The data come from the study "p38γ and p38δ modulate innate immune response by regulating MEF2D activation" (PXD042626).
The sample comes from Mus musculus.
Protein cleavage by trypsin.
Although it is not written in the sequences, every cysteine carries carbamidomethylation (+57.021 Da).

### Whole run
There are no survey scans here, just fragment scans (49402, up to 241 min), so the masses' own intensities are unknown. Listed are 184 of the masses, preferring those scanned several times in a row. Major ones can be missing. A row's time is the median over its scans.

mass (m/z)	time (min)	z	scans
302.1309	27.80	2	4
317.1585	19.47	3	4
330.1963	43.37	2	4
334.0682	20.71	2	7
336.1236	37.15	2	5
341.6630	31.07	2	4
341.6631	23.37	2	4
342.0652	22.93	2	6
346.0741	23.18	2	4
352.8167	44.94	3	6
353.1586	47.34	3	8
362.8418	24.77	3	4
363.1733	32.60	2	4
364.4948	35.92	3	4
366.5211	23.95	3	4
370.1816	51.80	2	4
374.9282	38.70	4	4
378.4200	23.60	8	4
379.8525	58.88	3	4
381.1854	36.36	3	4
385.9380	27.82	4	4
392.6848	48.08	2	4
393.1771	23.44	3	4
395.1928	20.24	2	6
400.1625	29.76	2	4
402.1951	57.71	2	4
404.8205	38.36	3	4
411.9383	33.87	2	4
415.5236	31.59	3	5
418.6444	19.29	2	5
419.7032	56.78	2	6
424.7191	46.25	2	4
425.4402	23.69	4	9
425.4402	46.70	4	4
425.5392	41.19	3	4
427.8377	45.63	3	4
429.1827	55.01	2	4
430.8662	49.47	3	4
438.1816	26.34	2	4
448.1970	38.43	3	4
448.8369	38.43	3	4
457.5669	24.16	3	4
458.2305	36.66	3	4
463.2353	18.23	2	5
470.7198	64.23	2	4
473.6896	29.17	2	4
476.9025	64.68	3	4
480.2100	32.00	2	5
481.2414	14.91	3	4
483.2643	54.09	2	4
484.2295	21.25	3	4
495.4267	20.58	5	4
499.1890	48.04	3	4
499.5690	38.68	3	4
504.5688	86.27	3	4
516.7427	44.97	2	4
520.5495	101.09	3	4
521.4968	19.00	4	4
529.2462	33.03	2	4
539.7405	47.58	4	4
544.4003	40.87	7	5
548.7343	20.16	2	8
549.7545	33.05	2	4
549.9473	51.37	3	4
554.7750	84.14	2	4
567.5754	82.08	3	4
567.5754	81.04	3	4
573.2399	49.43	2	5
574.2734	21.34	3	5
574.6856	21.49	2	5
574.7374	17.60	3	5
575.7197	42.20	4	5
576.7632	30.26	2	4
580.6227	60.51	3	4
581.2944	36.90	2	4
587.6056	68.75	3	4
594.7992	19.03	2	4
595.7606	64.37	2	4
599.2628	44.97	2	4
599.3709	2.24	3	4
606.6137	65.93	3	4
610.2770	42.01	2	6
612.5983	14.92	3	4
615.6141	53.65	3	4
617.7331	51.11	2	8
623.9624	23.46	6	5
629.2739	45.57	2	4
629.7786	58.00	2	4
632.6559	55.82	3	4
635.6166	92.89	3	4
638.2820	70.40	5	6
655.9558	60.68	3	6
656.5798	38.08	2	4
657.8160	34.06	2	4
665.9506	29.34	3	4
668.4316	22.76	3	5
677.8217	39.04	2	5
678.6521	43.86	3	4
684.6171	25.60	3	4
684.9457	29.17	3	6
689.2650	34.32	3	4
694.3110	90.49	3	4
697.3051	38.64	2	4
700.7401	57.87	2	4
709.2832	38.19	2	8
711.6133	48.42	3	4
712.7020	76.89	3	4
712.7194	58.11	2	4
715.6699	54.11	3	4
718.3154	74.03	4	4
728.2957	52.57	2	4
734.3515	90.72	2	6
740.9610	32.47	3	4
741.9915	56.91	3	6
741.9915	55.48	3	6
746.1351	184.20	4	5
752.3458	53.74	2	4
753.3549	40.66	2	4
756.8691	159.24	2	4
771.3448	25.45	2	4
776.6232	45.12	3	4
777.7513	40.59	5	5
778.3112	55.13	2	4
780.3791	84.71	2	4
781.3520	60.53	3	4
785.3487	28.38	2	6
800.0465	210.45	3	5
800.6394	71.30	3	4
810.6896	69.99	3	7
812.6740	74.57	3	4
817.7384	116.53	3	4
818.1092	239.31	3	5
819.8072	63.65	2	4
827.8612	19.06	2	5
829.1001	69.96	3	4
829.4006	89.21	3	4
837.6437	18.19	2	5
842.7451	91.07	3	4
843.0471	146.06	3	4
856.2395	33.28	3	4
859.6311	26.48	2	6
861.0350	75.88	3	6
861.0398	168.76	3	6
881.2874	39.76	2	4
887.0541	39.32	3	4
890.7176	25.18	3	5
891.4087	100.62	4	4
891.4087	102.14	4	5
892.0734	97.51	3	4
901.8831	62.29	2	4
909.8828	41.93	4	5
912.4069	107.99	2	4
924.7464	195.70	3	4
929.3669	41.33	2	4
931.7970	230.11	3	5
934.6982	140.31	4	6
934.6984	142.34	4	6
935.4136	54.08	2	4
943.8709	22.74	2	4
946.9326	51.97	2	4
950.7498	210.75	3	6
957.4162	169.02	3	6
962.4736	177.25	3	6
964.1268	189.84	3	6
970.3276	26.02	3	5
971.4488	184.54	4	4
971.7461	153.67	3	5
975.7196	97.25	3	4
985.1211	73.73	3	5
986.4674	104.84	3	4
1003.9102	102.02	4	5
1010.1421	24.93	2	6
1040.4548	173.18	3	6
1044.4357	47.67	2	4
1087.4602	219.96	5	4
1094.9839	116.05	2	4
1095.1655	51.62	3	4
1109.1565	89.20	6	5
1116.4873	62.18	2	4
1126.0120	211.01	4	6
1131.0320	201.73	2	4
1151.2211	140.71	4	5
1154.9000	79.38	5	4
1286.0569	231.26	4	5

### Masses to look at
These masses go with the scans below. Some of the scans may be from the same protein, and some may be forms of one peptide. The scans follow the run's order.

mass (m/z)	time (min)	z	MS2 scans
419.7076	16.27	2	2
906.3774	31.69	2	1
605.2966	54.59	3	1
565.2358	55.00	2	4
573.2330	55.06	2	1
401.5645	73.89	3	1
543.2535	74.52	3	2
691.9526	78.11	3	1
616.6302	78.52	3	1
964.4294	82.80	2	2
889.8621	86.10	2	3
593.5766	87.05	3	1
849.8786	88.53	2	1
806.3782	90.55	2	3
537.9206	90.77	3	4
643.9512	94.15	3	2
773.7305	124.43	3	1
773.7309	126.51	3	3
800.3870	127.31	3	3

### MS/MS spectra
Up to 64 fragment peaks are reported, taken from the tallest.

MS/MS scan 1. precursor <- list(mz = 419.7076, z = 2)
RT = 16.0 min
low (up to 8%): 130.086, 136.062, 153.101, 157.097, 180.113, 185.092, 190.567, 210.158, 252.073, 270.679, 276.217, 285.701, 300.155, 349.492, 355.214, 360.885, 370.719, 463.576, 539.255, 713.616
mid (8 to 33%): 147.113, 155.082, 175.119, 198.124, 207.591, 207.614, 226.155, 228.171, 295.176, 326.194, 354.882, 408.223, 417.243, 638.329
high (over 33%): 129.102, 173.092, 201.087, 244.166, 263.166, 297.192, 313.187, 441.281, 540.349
Annotation: 129.102 = y1-H2O; 130.086 = y1-NH3; 147.113 = y1; 173.092 = a2; 201.087 = b2; 226.155 = y2-H2O; 228.171 = int VK; 244.166 = y2; 270.679 = y5-H3PO4^2; 300.155 = b3; 313.187 = y3-H3PO4; 370.719 = parent-H3PO4^2; 441.281 = y4-H3PO4; 539.255 = y4; 540.349 = y5-H3PO4; 638.329 = y5
Candidate: AEVKS(+79.97)PK
Posterior probability: 99%

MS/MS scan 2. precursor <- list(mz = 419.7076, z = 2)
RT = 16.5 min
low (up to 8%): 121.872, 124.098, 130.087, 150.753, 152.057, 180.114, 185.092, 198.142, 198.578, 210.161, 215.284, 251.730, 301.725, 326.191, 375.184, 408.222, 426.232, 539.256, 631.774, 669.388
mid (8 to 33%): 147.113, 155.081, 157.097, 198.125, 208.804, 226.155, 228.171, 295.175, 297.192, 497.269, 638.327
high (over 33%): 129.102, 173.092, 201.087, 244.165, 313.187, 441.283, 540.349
Same precursor as scan 1 and at about the same time. The peaks in common include scan 1's b2, y1, y2, y4 and y5.
Annotation: 129.102 = y1-H2O; 130.087 = y1-NH3; 147.113 = y1; 173.092 = a2; 201.087 = b2; 226.155 = y2-H2O; 228.171 = int VK; 244.165 = y2; 313.187 = y3-H3PO4; 375.184 = y6-H2O^2; 441.283 = y4-H3PO4; 497.269 = b5-H3PO4; 539.256 = y4; 540.349 = y5-H3PO4; 638.327 = y5; 669.388 = y6-H3PO4
Candidate: AEVKS(+79.97)PK
Posterior probability: 99%

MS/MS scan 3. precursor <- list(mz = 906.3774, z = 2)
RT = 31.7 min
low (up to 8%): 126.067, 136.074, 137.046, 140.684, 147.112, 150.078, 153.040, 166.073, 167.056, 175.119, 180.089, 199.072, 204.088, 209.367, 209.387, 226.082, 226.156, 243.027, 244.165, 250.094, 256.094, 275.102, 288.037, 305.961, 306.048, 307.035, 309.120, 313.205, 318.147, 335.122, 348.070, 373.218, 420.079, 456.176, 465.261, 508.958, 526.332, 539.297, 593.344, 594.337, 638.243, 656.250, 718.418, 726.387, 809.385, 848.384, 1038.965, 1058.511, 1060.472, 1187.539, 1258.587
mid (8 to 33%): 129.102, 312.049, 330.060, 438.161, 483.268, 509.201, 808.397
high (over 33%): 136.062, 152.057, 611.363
Annotation: 129.102 = y1-H2O; 147.112 = y1; 456.176 = b5-H3PO4; 594.337 = y6-NH3; 611.363 = y6; 656.250 = b7-H3PO4; 726.387 = y7; 1058.511 = y11; 1258.587 = y13
Candidate: EAGS(+79.97)EAESSSADPGPGRK
Posterior probability: 85%
Also possible: something unlisted [15%]

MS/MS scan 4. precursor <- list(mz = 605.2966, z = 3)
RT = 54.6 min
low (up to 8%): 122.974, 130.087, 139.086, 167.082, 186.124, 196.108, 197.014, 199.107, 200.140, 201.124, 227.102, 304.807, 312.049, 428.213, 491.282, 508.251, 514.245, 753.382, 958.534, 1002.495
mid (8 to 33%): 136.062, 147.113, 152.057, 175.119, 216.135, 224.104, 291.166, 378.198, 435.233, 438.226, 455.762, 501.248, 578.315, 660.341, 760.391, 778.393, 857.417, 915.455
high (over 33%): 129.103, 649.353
Annotation: 129.103 = y1-H2O; 130.087 = y1-NH3; 147.113 = y1; 199.107 = b2-NH3; 216.135 = b2; 291.166 = y3; 378.198 = y4; 438.226 = y9^2; 491.282 = y5; 501.248 = y11-H3PO4^2; 578.315 = y6; 649.353 = y7; 760.391 = y8-H2O; 778.393 = y8
Candidate: SKGKGGVTGS(+79.97)PEASISGSK
Posterior probability: 90%
Also possible: SKGKGGVT(+79.97)GSPEASISGSK [5%]
Localization is not certain.

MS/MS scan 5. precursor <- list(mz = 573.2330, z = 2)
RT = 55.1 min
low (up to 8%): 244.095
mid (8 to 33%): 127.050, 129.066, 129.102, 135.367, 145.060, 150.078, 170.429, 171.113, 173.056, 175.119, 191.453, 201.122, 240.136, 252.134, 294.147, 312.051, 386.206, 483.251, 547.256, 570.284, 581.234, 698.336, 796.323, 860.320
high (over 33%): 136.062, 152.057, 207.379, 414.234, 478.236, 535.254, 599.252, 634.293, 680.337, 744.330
Annotation: 129.102 = y1-H2O; 145.060 = a2; 173.056 = b2; 294.147 = y2; 414.234 = y4-CH4SO; 478.236 = y4; 547.256 = y5-H3PO4; 581.234 = y5-CH4SO; 634.293 = y6-H3PO4; 796.323 = y8-CH4SO; 860.320 = y8
Candidate: GDLGASS(+79.97)PSM(+15.99)K
Posterior probability: 95%

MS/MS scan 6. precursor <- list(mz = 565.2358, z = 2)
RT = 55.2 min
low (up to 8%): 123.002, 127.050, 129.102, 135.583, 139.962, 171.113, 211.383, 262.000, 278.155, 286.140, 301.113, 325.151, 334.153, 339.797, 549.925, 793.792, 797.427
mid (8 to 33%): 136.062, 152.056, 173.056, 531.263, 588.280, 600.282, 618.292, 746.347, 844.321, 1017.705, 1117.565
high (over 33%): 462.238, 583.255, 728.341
Compared with scan 5, the neutral mass is about 15.99 Da lighter. The peaks in common include that scan's b2. Shifted by that mass: that scan's y2 to 278.155, y4 to 462.238, y8 to 844.321.
Annotation: 129.102 = y1-H2O; 173.056 = b2; 278.155 = y2; 286.140 = b3; 325.151 = b4-H2O; 462.238 = y4; 531.263 = y5-H3PO4; 618.292 = y6-H3PO4; 746.347 = y8-H3PO4; 844.321 = y8
Candidate: GDLGASS(+79.97)PSMK
Posterior probability: 95%

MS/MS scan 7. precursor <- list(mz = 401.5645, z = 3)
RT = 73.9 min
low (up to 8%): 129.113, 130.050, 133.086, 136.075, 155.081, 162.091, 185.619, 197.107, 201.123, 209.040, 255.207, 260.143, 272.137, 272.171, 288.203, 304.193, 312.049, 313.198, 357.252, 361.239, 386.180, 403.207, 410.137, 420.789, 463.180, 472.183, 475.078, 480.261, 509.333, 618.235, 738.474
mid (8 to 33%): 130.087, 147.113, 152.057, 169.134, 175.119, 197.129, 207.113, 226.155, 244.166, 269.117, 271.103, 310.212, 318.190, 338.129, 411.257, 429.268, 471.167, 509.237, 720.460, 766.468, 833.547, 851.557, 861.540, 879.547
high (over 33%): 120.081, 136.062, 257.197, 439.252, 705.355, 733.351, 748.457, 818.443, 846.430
Annotation: 129.113 = immonium R; 130.087 = y1-NH3; 147.113 = y1; 185.619 = b3^2; 197.107 = b2-NH3; 226.155 = y2-H2O; 244.166 = y2; 269.117 = b4^2; 310.212 = int PVL; 318.190 = b6-H3PO4^2; 357.252 = y3; 439.252 = b4-H3PO4; 480.261 = b8^2; 705.355 = a6; 733.351 = b6; 748.457 = b7-H3PO4; 818.443 = a7; 846.430 = b7; 861.540 = b8-H3PO4
Candidate: GRRS(+79.97)PVLLPK
Posterior probability: 99%

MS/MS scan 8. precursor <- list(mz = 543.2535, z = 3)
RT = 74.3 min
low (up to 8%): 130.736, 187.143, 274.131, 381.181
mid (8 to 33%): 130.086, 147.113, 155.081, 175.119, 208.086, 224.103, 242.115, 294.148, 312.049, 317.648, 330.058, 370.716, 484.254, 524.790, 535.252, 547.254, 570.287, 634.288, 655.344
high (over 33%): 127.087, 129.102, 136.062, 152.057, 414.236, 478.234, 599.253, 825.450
Against scan 5, this peptide measures about 482.29 Da heavier. Recurring here: that scan's y2 and y4. Moved by the same mass: that scan's b2 to 655.344 (b7 here).
Annotation: 127.087 = a2; 129.102 = y1-H2O; 130.086 = y1-NH3; 147.113 = y1; 155.081 = b2; 224.103 = b3-H2O; 242.115 = b3; 274.131 = y5-H3PO4^2; 294.148 = y2; 317.648 = y6-H3PO4^2; 381.181 = y3; 414.236 = y4-CH4SO; 478.234 = y4; 547.254 = y5-H3PO4; 634.288 = y6-H3PO4; 655.344 = b7; 825.450 = b9
Candidate: GPSLKGDLGASS(+79.97)PSM(+15.99)K
Posterior probability: 95%

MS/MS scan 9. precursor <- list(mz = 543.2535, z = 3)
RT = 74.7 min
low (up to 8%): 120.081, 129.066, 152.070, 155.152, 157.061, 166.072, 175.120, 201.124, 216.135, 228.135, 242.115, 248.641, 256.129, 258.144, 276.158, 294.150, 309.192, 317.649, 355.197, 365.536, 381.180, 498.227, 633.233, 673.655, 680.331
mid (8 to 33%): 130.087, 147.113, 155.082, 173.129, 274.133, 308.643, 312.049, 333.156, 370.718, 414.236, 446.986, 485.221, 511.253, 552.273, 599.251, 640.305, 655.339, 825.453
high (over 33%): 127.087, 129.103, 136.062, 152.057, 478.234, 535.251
The same precursor as scan 8 and at about the same time. Recurring here: scan 8's b2, b3, b7, b9, y1, y2, y3 and y4.
Annotation: 127.087 = a2; 129.103 = y1-H2O; 130.087 = y1-NH3; 147.113 = y1; 155.082 = b2; 242.115 = b3; 274.133 = y5-H3PO4^2; 294.150 = y2; 317.649 = y6-H3PO4^2; 355.197 = b4; 381.180 = y3; 414.236 = y4-CH4SO; 478.234 = y4; 655.339 = b7; 825.453 = b9
Candidate: GPSLKGDLGASS(+79.97)PSM(+15.99)K
Posterior probability: 80%
Also possible: GPSLKGDLGAS(+79.97)SPSM(+15.99)K [20%]
Localization is not certain.

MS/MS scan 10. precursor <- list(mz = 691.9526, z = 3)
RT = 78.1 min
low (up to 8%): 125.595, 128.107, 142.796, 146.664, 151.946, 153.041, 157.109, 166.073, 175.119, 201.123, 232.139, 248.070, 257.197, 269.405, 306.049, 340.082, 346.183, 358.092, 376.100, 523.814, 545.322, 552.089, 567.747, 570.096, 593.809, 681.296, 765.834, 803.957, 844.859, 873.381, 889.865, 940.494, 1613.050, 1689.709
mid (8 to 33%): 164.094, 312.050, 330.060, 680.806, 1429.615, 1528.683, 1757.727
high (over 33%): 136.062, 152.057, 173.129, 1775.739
Annotation: 157.109 = y1-H2O; 173.129 = a2; 175.119 = y1; 201.123 = b2; 232.139 = y2; 248.070 = int SC; 346.183 = y3; 567.747 = y9^2; 680.806 = y11^2; 844.859 = y14-H3PO4^2; 1429.615 = y12-H3PO4; 1528.683 = y13-H3PO4; 1775.739 = y15-H3PO4
Candidate: SISCVS(+79.97)PEREENMENGR
Posterior probability: 98%

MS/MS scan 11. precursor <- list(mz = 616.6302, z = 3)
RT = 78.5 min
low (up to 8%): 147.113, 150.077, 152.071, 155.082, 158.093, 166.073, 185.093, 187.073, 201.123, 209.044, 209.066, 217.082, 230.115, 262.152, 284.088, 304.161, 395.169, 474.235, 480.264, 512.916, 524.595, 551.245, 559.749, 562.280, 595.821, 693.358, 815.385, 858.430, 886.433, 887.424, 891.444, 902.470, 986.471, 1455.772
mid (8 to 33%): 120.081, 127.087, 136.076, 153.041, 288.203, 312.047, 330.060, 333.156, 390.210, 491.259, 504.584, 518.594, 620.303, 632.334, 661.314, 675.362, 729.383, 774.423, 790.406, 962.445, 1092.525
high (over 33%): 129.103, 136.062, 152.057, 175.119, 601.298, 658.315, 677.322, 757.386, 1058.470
Annotation: 127.087 = b2-NH3^2; 158.093 = y1-NH3; 175.119 = y1; 187.073 = int EG; 217.082 = int SE; 230.115 = int TQ; 262.152 = y2; 390.210 = y3; 474.235 = y4-NH3; 491.259 = y4; 601.298 = b5; 620.303 = y5; 658.315 = b6; 677.322 = y6; 757.386 = b7; 790.406 = y7; 858.430 = a8; 886.433 = b8; 887.424 = y8-H2O; 962.445 = y9; 1058.470 = b10
Candidate: LRSEDGVEGDLGETQSR
Posterior probability: 99%

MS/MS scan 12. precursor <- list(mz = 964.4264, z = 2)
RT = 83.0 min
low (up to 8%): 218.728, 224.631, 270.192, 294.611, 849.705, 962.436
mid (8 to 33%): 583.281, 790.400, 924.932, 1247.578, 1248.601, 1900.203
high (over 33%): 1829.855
Annotation: 270.192 = b2; 583.281 = b5-H3PO4; 790.400 = y7; 962.436 = y9; 1247.578 = y12
Candidate: LRS(+79.97)EDGVEGDLGETQSR
Posterior probability: 90%

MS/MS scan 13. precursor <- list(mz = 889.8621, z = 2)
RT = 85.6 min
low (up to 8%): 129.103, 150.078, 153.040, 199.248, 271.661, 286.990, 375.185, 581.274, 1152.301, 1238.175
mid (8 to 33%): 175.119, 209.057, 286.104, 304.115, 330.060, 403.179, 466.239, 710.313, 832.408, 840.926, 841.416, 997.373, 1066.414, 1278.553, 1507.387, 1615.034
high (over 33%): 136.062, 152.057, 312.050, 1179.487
Annotation: 175.119 = y1; 286.104 = b3-H2O; 304.115 = b3; 403.179 = b4; 466.239 = y3; 581.274 = y4; 710.313 = y5; 997.373 = y8; 1066.414 = y9-H3PO4; 1179.487 = y10-H3PO4; 1278.553 = y11-H3PO4
Candidate: SSEVVLS(+79.97)GDDEDYQR
Posterior probability: 99%

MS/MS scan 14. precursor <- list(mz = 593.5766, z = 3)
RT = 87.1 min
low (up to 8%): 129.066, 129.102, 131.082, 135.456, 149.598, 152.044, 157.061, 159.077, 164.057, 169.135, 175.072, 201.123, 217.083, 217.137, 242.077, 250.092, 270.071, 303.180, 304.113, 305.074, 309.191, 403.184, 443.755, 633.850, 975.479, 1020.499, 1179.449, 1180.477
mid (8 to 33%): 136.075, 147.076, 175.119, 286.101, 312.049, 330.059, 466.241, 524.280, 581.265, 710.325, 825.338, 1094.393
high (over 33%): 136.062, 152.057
Same neutral mass as scan 13, at another charge. The peaks in common include scan 13's b3, b4, y1, y3 and y4.
Annotation: 136.075 = immonium Y; 147.076 = a2; 157.061 = b2-H2O; 175.072 = b2; 175.119 = y1; 286.101 = b3-H2O; 303.180 = y2; 304.113 = b3; 403.184 = b4; 466.241 = y3; 581.265 = y4; 825.338 = y6
Candidate: SSEVVLS(+79.97)GDDEDYQR
Posterior probability: 99%

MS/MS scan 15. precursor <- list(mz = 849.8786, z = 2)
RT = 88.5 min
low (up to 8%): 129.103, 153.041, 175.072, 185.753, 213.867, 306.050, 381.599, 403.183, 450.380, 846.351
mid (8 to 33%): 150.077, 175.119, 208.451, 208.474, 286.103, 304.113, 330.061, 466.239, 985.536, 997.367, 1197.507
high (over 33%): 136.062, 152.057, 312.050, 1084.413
Relative to scan 14, the neutral mass is about 79.97 Da lighter. Recurring here: that scan's b2, b3, b4, y1 and y3.
Annotation: 175.072 = b2; 175.119 = y1; 286.103 = b3-H2O; 304.113 = b3; 403.183 = b4; 466.239 = y3; 997.367 = y8; 1084.413 = y9; 1197.507 = y10
Candidate: SSEVVLSGDDEDYQR
Posterior probability: 99%

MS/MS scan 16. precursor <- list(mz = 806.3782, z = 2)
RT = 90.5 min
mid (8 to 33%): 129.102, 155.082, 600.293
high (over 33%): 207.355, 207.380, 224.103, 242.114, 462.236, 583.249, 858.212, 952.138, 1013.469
Annotation: 129.102 = y1-H2O; 155.082 = b2; 224.103 = b3-H2O; 242.114 = b3; 462.236 = y4
Candidate: GPSLKGDLGASS(+79.97)PSMK
Posterior probability: 35%
Also possible: GPS(+79.97)LKGDLGASSPSMK [20%]; GPSLKGDLGAS(+79.97)SPSMK [5%]; something unlisted [40%]
Localization is not certain.

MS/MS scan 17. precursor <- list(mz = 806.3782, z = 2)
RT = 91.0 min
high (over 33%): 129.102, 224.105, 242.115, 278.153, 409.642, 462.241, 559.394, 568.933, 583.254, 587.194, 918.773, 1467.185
Annotation: 129.102 = y1-H2O; 224.105 = b3-H3PO4; 278.153 = y2; 462.241 = y4
Candidate: GPS(+79.97)LKGDLGASSPSMK
Posterior probability: 35%
Also possible: GPSLKGDLGASS(+79.97)PSMK [20%]; something unlisted [45%]
Localization is not certain.

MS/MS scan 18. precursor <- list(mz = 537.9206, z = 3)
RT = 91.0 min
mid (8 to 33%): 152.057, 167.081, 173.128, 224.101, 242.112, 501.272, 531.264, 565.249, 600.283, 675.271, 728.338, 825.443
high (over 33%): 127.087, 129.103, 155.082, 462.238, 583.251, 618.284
Compared with scan 8, the neutral mass is about 16.00 Da lighter. Shared peaks include that scan's b2, b3 and b9. Moved by the same mass: that scan's y4 to 462.238.
Annotation: 127.087 = a2; 129.103 = y1-H2O; 155.082 = b2; 224.101 = b3-H2O; 242.112 = b3; 462.238 = y4; 531.264 = y5-H3PO4; 618.284 = y6-H3PO4; 825.443 = b9
Candidate: GPSLKGDLGASS(+79.97)PSMK
Posterior probability: 85%
Also possible: something unlisted [15%]

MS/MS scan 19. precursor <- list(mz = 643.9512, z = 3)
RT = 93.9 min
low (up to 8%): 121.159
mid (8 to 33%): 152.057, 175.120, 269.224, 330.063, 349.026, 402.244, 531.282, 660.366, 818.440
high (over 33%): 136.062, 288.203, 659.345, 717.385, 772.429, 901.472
Annotation: 175.120 = y1; 288.203 = y2; 660.366 = y6; 717.385 = y7; 818.440 = y8; 901.472 = y9-H2O
Candidate: LPS(+79.97)GSGPAS(+79.97)PTTGSAVDIR
Posterior probability: 25%
Also possible: LPSGS(+79.97)GPAS(+79.97)PTTGSAVDIR [20%]; LPSGSGPAS(+79.97)PT(+79.97)TGSAVDIR [20%]; LPS(+79.97)GSGPASPT(+79.97)TGSAVDIR [10%]; something unlisted [25%]
Localization is not certain.

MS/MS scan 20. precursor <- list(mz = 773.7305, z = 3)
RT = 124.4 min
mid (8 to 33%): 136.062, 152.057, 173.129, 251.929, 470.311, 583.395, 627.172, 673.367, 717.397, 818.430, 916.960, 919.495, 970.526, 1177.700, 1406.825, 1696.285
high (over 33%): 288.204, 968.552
Annotation: 173.129 = a2; 288.204 = y2; 470.311 = b4; 583.395 = b5; 717.397 = y7; 818.430 = y8; 919.495 = y9; 968.552 = b10
Candidate: TVIRLPSGSGPAS(+79.97)PTTGSAVDIR
Posterior probability: 85%
Also possible: something unlisted [15%]

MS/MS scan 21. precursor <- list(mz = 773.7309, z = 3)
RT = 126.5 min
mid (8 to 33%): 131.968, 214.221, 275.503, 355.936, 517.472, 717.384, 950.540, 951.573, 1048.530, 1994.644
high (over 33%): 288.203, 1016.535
Annotation: 288.203 = y2; 717.384 = y7; 950.540 = b10-H3PO4; 1016.535 = y10; 1048.530 = b10
Candidate: TVIRLPS(+79.97)GSGPASPTTGSAVDIR
Posterior probability: 20%
Also possible: TVIRLPSGS(+79.97)GPASPTTGSAVDIR [15%]; T(+79.97)VIRLPSGSGPASPTTGSAVDIR [15%]; something unlisted [50%]
Localization is not certain.

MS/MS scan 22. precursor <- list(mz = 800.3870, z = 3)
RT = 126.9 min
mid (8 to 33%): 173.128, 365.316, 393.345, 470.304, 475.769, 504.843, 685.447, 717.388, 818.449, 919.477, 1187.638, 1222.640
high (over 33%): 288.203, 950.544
Annotation: 173.128 = a2; 288.203 = y2; 470.304 = b4; 475.769 = b10-H3PO4^2; 717.388 = y7; 818.449 = y8; 919.477 = y9; 950.544 = b10-H3PO4
Candidate: TVIRLPSGS(+79.97)GPAS(+79.97)PTTGSAVDIR
Posterior probability: 40%
Also possible: TVIRLPS(+79.97)GSGPAS(+79.97)PTTGSAVDIR [40%]; T(+79.97)VIRLPSGSGPAS(+79.97)PTTGSAVDIR [5%]; something unlisted [15%]
Localization is not certain.

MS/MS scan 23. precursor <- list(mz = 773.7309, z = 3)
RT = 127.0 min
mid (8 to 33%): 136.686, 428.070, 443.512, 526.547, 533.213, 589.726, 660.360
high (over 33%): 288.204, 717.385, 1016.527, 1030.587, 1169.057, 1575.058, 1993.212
Annotation: 288.204 = y2; 660.360 = y6; 717.385 = y7; 1016.527 = y10
Candidate: TVIRLPSGSGPAS(+79.97)PTTGSAVDIR
Posterior probability: 30%
Also possible: T(+79.97)VIRLPSGSGPASPTTGSAVDIR [10%]; TVIRLPSGS(+79.97)GPASPTTGSAVDIR [10%]; TVIRLPS(+79.97)GSGPASPTTGSAVDIR [5%]; something unlisted [45%]
Localization is not certain.

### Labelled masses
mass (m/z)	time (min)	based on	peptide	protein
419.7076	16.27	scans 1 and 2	AEVKS(+79.97)PK	Ahnak
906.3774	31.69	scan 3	EAGS(+79.97)EAESSSADPGPGRK	Rrp1
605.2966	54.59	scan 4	SKGKGGVTGS(+79.97)PEASISGSK (site uncertain)	Ahnak
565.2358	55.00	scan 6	GDLGASS(+79.97)PSMK	Ahnak
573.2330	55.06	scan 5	GDLGASS(+79.97)PSM(+15.99)K	Ahnak
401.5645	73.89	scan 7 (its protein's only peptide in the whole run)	GRRS(+79.97)PVLLPK	Bicd2 (rests on one peptide)
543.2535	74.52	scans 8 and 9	GPSLKGDLGASS(+79.97)PSM(+15.99)K	Ahnak
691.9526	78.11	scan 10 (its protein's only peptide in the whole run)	SISCVS(+79.97)PEREENMENGR	Irf9 (rests on one peptide)
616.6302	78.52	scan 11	LRSEDGVEGDLGETQSR	Ahnak
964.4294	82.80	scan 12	LRS(+79.97)EDGVEGDLGETQSR	Ahnak
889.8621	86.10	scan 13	SSEVVLS(+79.97)GDDEDYQR	Ahnak
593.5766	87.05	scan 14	SSEVVLS(+79.97)GDDEDYQR	Ahnak
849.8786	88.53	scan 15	SSEVVLSGDDEDYQR	Ahnak
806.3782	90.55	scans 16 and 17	GPS(+79.97)LKGDLGASSPSMK (only a guess)	Ahnak, if the peptide is right
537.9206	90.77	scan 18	GPSLKGDLGASS(+79.97)PSMK	Ahnak
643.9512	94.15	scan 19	LPS(+79.97)GSGPAS(+79.97)PTTGSAVDIR (only a guess)	Ahnak, if the peptide is right
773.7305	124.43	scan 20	TVIRLPSGSGPAS(+79.97)PTTGSAVDIR	Ahnak
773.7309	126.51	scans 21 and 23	TVIRLPSGSGPAS(+79.97)PTTGSAVDIR (only a guess)	Ahnak, if the peptide is right
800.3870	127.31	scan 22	TVIRLPSGS(+79.97)GPAS(+79.97)PTTGSAVDIR (site uncertain)	Ahnak

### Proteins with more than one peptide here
- Scans 1, 2, 4, 5, 6, 8, 9, 11, 12, 13, 14, 15, 18, 20 and 22: 7 peptides of AHNAK nucleoprotein (Ahnak, E9Q616). These scans cover residues 110-124, 134-150, 205-227, 4853-4859, 5088-5103 and 5495-5513 of its 5656 residues. Scans 16, 17, 19, 21 and 23 may belong here too.